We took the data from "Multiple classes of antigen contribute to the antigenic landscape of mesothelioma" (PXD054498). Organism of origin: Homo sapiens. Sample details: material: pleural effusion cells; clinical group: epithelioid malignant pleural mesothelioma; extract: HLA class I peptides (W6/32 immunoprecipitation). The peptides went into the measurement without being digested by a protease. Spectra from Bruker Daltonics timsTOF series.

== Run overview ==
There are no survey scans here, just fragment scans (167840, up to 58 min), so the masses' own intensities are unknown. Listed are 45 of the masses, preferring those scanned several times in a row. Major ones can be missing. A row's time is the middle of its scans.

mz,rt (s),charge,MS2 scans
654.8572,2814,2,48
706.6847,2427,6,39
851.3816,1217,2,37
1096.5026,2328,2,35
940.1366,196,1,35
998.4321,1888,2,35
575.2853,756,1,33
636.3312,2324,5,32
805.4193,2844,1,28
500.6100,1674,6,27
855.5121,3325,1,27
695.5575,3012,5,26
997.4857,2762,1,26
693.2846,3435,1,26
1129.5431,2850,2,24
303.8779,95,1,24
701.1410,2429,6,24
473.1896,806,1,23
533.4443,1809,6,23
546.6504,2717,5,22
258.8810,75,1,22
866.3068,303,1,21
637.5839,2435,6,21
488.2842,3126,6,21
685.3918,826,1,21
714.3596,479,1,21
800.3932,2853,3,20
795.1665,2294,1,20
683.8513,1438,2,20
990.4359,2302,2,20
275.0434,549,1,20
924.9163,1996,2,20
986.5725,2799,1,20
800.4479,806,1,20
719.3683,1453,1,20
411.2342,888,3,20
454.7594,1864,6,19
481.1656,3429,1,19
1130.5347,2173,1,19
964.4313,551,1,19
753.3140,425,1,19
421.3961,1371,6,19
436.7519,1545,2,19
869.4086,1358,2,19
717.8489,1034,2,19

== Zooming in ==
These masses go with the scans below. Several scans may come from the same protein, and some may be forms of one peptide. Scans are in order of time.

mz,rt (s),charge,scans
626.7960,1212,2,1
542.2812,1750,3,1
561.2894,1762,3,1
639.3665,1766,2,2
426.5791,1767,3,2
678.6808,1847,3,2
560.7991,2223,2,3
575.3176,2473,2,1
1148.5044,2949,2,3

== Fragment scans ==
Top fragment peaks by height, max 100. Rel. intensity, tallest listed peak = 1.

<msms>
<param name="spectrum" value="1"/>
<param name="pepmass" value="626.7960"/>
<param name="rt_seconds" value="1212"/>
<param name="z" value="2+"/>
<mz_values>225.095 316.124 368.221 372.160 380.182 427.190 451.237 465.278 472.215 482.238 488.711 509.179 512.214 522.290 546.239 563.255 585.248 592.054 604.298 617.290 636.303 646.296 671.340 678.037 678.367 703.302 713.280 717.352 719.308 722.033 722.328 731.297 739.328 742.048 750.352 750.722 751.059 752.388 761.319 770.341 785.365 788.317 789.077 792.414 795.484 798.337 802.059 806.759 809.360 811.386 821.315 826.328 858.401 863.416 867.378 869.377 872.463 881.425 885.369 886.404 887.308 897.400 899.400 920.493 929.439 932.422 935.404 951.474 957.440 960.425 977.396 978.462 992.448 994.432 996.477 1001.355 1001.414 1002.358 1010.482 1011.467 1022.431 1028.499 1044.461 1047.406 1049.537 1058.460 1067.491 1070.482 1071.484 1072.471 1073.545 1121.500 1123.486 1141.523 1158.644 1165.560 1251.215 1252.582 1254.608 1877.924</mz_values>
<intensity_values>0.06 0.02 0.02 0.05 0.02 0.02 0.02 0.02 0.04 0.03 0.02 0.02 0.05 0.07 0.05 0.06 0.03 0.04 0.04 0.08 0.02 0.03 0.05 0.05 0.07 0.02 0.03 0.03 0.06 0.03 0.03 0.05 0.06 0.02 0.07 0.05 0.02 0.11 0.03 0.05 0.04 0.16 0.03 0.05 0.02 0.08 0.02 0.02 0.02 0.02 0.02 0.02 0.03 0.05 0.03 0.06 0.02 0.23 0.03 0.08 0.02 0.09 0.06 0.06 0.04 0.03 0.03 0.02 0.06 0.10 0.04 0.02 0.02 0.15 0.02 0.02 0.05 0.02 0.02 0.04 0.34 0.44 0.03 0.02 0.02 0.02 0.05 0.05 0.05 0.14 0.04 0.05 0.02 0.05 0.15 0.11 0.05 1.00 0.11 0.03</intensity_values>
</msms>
Ions assigned: y3 368.221; y4 465.278; y5 522.290; y7 752.388; y8 881.425; y9 1028.499; y10 1165.560; b2 225.095; b3 372.160; b6 731.297; b7 788.317; b8 885.369; b9 1022.431; b10 1121.500; y8-H2O 863.416; y9-H2O 1010.482; b6-H2O 713.280; b8-H2O 867.378; a6 703.302; a9 994.432; prec 1252.582
Best candidate: SHFETEGPHVL
Estimated confidence: very strong
Protein: Complement C4-A (C4A, P0C0L4) (or a close relative)

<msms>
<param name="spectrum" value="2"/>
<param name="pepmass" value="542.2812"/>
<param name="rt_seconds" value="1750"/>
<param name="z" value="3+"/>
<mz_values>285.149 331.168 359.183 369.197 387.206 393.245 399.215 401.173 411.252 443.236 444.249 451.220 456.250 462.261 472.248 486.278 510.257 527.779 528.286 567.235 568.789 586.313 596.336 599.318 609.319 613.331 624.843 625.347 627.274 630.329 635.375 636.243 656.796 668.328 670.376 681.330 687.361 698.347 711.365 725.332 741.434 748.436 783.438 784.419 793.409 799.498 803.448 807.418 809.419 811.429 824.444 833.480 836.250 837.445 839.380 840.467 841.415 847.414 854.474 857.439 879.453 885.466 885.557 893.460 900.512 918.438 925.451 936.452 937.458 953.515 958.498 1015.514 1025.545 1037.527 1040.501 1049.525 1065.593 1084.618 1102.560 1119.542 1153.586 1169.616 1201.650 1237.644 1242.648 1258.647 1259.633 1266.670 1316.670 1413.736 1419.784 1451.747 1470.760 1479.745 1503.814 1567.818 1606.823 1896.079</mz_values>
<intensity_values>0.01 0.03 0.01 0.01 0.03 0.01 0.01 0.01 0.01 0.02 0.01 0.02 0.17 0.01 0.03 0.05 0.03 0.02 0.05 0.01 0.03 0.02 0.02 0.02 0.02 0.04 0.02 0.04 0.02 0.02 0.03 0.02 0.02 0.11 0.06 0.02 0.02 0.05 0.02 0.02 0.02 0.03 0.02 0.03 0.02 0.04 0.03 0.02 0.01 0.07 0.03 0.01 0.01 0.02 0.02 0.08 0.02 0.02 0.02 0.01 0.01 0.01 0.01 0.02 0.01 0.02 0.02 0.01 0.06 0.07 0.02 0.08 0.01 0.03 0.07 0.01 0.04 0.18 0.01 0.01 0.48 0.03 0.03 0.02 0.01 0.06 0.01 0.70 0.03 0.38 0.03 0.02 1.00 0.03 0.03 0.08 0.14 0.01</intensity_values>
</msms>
Ions assigned: y4 456.250; y6 668.328; y7 824.444; y8 953.515; y10 1153.586; y11 1266.670; y12 1413.736; y13 1470.760; y14 1567.818; y14²⁺ 784.419; b4 359.183; b5 472.248; b10²⁺ 527.779; b11 1169.616; y7-NH3 807.418; y8-NH3 936.452; y9-NH3 1049.525; y10-NH3²⁺ 568.789; y11-H2O²⁺ 624.843; y11-NH3²⁺ 625.347; b10-NH3 1037.527; b13-NH3²⁺ 698.347
Best candidate: GPGFLSIERPDSRPP
Estimated confidence: very strong
Protein: Complement C4-A (C4A, P0C0L4) (or a close relative)

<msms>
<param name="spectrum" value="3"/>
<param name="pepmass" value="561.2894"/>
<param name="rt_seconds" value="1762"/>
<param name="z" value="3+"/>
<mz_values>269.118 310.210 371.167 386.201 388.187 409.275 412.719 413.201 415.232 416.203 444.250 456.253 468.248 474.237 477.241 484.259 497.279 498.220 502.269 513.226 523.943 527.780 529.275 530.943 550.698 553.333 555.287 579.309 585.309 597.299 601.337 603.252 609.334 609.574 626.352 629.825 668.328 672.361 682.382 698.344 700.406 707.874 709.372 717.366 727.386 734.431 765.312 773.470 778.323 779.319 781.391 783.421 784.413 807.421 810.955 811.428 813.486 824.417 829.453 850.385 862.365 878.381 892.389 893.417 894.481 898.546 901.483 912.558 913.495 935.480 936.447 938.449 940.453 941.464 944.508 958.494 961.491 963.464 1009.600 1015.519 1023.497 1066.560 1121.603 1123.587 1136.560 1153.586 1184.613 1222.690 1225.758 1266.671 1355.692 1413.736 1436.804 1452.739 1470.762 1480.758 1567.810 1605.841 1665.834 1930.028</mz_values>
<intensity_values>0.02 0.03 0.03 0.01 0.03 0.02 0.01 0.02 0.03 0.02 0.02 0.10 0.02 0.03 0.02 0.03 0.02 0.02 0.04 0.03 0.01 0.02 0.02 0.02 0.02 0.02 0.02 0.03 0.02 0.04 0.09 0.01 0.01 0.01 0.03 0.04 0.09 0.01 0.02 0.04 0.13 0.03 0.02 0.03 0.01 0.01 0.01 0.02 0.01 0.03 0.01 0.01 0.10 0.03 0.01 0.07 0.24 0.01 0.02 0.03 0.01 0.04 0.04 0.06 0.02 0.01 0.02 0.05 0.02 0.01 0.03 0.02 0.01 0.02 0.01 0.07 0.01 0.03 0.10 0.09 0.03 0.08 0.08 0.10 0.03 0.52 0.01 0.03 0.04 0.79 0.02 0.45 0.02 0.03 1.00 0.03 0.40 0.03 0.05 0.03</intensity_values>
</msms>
Compared with scan 2, the neutral mass is about 57.02 Da heavier. Recurring here: scan 2's y4, y6, y10, y11, y12, y13, y14 and y14²⁺. Moved by the same mass: that scan's b5 to 529.275 (b6 here).
Ions assigned: y4 456.253; y6 668.328; y7²⁺ 412.719; y8²⁺ 477.241; y9 1066.560; y10 1153.586; y11 1266.671; y12 1413.736; y13 1470.762; y14 1567.810; y14²⁺ 784.413; b4 269.118; b6 529.275; y8-NH3 936.447; y10-NH3 1136.560; prec-H2O³⁺ 555.287; internal-PGFL 415.232; internal-ERPD 498.220
Best candidate: GGPGFLSIERPDSRPP
Estimated confidence: very strong
Protein: Complement C4-A (C4A, P0C0L4) (or a close relative)
Probable second peptide in the scan: IPVLVVQAQR (2+), giving b3 310.210; y4 502.269; y5 601.337; y6 700.406; y7 813.486; y8 912.558; y9 1009.600

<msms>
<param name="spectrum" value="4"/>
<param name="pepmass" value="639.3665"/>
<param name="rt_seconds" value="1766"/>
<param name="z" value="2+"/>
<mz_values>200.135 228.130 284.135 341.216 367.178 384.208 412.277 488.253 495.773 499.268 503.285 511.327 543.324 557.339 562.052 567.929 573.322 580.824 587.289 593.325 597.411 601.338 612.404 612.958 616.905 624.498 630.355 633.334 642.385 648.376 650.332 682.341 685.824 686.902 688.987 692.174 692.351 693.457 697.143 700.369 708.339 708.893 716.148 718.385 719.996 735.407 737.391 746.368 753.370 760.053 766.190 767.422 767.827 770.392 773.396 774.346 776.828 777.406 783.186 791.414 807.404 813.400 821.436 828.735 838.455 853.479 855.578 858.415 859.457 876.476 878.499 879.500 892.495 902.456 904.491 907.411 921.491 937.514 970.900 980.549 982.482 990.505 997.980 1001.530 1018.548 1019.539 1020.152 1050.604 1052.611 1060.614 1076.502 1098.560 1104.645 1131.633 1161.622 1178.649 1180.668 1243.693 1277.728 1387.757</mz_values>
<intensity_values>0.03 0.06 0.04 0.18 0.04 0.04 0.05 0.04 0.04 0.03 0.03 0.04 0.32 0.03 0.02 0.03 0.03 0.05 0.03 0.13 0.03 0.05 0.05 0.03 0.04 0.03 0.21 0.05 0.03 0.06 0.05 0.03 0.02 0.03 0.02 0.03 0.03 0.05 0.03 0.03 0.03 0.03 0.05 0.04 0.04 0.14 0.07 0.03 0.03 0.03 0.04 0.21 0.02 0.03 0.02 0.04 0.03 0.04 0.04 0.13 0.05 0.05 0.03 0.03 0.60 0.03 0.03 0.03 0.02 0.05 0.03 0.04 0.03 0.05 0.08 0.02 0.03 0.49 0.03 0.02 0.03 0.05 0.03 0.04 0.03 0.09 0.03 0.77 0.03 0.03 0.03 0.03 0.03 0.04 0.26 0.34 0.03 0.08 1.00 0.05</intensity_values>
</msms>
Ions assigned: y4 543.324; y5 630.355; y6 767.422; y6²⁺ 384.208; y7 838.455; y8 937.514; y9 1050.604; y10 1178.649; b2 228.130; b3 341.216; b5 511.327; b6 648.376; b7 735.407; b9 1018.548; b10 1131.633; y7-NH3 821.436; y10-NH3 1161.622; y10-H2O²⁺ 580.824; b7-NH3 718.385; b9-NH3 1001.530; a2 200.135; prec 1277.728; internal-PW 284.135
Best candidate: VQLVAHSPWLK
Estimated confidence: very strong
Protein: Complement C4-A (C4A, P0C0L4) (or a close relative)

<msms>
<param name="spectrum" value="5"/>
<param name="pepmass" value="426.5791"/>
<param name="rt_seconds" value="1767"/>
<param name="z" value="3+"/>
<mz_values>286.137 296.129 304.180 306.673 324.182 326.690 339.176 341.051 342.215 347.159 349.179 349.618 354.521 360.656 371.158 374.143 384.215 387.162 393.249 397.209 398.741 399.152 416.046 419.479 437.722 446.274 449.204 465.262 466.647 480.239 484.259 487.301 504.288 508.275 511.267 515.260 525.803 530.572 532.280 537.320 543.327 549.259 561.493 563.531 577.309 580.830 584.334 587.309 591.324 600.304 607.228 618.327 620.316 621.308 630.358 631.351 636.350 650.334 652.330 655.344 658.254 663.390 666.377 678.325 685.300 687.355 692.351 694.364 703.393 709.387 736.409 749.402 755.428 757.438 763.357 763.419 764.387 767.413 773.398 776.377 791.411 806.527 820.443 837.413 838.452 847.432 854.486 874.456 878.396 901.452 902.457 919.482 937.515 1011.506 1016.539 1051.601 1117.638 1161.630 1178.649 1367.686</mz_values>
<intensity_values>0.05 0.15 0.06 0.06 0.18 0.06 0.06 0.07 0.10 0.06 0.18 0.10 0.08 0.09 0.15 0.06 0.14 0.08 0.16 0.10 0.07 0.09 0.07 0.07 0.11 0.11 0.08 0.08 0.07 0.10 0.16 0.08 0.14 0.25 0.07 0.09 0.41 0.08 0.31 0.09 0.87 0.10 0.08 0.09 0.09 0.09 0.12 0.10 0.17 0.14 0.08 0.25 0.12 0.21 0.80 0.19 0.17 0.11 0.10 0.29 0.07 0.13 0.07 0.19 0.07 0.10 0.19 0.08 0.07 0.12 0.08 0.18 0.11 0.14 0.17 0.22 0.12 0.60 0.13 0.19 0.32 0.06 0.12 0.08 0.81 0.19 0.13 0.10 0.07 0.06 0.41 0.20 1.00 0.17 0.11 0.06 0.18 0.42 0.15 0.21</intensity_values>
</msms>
Same neutral mass as scan 4, in a different charge state and at about the same time. The peaks in common include scan 4's y4, y5, y6, y6²⁺, y7, y8 and y10.
Ions assigned: y3 446.274; y4 543.327; y5 630.358; y6 767.413; y6²⁺ 384.215; y7 838.452; y8 937.515; y9²⁺ 525.803; y10 1178.649; y5-H2O²⁺ 306.673; y6-H2O 749.402; y7-H2O 820.443; y10-NH3 1161.630; y10-H2O²⁺ 580.830; b6-NH3 631.351; internal-AHS 296.129; internal-SPWL 484.259
Best candidate: VQLVAHSPWLK
Estimated confidence: very strong
Protein: Complement C4-A (C4A, P0C0L4) (or a close relative)

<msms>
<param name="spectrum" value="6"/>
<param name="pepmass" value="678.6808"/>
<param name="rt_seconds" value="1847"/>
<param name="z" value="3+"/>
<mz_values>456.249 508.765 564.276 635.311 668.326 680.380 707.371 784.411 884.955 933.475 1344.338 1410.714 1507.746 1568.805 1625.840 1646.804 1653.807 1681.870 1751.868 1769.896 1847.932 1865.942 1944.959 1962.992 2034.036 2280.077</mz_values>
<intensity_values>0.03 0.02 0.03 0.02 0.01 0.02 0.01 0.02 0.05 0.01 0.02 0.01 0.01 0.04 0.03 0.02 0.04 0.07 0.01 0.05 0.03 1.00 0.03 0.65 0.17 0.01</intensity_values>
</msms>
Compared with scan 3, the neutral mass is about 352.17 Da heavier. Recurring here: scan 3's y4, y6 and y14²⁺.
Ions assigned: y4 456.249; y6 668.326; y12²⁺ 707.371; y14²⁺ 784.411; y16 1681.870; y17²⁺ 884.955; y18 1865.942; y18²⁺ 933.475; y19 1962.992; b7 564.276; y17-NH3 1751.868; y18-H2O 1847.932; y19-H2O 1944.959; prec 2034.036
Best candidate: APPSGGPGFLSIERPDSRPP
Estimated confidence: strong
Protein: Complement C4-A (C4A, P0C0L4) (or a close relative)

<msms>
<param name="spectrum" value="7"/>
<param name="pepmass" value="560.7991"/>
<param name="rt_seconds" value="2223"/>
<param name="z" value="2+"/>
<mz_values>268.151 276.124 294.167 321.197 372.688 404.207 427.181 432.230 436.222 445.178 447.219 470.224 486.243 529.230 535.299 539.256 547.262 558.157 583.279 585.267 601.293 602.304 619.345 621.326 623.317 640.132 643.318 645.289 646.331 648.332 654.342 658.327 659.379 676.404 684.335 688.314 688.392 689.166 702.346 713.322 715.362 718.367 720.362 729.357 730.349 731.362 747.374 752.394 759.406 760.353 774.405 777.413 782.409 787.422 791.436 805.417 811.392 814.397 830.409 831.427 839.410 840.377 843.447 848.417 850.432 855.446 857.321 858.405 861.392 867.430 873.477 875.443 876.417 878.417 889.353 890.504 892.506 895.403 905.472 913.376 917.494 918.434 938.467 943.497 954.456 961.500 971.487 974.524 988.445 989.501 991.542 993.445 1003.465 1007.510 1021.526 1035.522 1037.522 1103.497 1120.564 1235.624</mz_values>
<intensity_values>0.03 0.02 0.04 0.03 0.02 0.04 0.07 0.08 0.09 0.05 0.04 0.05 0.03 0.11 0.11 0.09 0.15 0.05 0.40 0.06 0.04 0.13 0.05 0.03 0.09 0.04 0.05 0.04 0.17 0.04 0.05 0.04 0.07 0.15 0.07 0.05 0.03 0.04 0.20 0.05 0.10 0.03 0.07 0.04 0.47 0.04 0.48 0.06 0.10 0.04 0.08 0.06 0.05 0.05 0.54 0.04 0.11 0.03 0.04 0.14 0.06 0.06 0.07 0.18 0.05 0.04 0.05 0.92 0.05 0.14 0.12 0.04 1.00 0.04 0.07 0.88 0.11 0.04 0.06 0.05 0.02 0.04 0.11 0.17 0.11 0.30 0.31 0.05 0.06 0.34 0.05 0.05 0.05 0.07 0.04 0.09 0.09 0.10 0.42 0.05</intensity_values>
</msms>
Ions assigned: y5 676.404; y6 791.436; y7 890.504; y8 991.542; b5 601.293; b7 876.417; b8 989.501; y5-NH3 659.379; y6-NH3 774.405; y7-NH3 873.477; y8-NH3 974.524; b4-H2O 427.181; b5-H2O 583.279; b6-H2O 730.349; b7-H2O 858.405; b8-H2O 971.487; b8-H2O²⁺ 486.243; a7 848.417; a8 961.500; internal-RFQ 432.230; internal-DRFQ 547.262; b6-H2O M+1 731.362
Best candidate: ETVDRFQIL
Estimated confidence: very strong
Protein: Complement C4-A (C4A, P0C0L4) (or a close relative)

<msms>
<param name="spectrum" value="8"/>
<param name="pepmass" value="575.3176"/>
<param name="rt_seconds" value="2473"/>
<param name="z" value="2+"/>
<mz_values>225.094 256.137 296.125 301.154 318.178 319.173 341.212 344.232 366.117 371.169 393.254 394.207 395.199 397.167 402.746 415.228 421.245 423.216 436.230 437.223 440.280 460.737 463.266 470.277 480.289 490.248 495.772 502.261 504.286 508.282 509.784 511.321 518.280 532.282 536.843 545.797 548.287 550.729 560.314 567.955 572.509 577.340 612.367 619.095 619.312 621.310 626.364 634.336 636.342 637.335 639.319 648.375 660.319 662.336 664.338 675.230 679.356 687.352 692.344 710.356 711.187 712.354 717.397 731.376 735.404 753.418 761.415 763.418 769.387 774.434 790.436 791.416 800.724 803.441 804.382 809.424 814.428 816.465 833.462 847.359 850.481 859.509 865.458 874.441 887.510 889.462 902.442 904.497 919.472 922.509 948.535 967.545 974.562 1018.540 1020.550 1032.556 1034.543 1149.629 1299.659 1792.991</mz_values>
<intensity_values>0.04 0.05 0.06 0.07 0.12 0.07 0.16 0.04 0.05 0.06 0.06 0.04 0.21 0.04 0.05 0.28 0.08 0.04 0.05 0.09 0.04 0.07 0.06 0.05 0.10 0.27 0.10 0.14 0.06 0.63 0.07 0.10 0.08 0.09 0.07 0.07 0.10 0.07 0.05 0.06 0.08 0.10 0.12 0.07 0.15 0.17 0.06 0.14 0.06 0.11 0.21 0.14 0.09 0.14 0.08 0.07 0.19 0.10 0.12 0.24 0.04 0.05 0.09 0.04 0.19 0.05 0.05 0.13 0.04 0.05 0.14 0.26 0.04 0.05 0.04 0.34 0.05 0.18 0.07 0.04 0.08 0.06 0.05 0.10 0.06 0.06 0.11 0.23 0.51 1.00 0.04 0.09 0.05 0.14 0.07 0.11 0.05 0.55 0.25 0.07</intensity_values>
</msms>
Compared with scan 5, this peptide measures about 128.09 Da lighter. Shifted by that mass: scan 5's y3 to 318.178 (y2 here), y4 to 415.228 (y3 here), y5 to 502.261 (y4 here), y6 to 639.319 (y5 here), y7 to 710.356 (y6 here).
Ions assigned: y2 318.178; y3 415.228; y4 502.261; y5 639.319; y6 710.356; y7 809.424; y8 922.509; b3 341.212; b4 440.280; b5 511.321; b6 648.375; b7 735.404; b9 1018.540; y5-H2O 621.310; y6-H2O 692.344; y7-H2O 791.416; y8-H2O 904.497; y9-H2O 1032.556; b7-H2O 717.397; prec 1149.629; internal-SPW 371.169; internal-VAHS 395.199; internal-LVAH 421.245
Best candidate: VQLVAHSPWL
Estimated confidence: very strong
Protein: Complement C4-A (C4A, P0C0L4) (or a close relative)

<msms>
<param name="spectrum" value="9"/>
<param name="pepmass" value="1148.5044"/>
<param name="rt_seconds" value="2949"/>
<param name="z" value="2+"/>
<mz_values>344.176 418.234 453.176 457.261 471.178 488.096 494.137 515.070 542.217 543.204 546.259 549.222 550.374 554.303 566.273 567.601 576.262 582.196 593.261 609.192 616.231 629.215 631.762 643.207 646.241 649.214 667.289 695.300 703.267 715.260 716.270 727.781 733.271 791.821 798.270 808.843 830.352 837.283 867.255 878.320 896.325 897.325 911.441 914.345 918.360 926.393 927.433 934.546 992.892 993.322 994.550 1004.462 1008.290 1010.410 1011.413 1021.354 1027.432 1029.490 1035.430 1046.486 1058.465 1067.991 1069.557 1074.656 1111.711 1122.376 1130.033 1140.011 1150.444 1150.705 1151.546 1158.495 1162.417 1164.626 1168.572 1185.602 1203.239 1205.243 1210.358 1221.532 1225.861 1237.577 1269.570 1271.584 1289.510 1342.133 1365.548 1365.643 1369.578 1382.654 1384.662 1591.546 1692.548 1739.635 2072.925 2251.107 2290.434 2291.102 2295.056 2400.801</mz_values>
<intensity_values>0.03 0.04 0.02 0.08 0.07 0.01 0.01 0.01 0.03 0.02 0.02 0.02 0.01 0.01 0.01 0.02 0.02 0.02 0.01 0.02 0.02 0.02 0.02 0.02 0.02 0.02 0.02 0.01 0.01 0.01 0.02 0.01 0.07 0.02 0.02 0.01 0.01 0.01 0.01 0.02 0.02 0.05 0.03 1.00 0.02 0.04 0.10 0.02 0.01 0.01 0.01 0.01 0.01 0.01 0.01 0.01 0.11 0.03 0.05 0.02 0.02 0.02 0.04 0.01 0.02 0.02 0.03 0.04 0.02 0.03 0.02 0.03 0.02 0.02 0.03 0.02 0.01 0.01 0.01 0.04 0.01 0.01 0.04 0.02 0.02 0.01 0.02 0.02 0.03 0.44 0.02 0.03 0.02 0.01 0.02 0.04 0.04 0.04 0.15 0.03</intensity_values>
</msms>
Ions assigned: y8 914.345; y9 1027.432; y12 1369.578; b3 344.176; b4 457.261; b9 927.433; b12 1269.570; b13 1382.654; y8-H2O 896.325; y8-NH3 897.325; y9-NH3 1010.410; b13-NH3 1365.643; internal-PGNSD 471.178; internal-PDGDFN 646.241; y9-NH3 M+1 1011.413
Best candidate: TLEIPGNSDPNMIPDGDFNSY
Estimated confidence: strong
Protein: Complement C4-A (C4A, P0C0L4) (or a close relative)

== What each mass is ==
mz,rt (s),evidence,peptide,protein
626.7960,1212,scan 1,SHFETEGPHVL,C4A (or a close relative)
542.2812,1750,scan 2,GPGFLSIERPDSRPP,C4A (or a close relative)
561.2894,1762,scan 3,GGPGFLSIERPDSRPP,C4A (or a close relative)
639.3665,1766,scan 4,VQLVAHSPWLK,C4A (or a close relative)
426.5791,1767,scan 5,VQLVAHSPWLK,C4A (or a close relative)
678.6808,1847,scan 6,APPSGGPGFLSIERPDSRPP,C4A (or a close relative)
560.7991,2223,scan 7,ETVDRFQIL,C4A (or a close relative)
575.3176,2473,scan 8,VQLVAHSPWL,C4A (or a close relative)
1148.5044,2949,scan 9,TLEIPGNSDPNMIPDGDFNSY,C4A (or a close relative)

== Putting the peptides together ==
- Scans 1, 2, 3, 4, 5, 6, 7, 8 and 9: 8 peptides of Complement C4-A (C4A, P0C0L4). These scans cover residues 108-118, 464-483, 787-795, 957-977 and 1513-1523 of its 1744 residues. Each could also come from a close relative.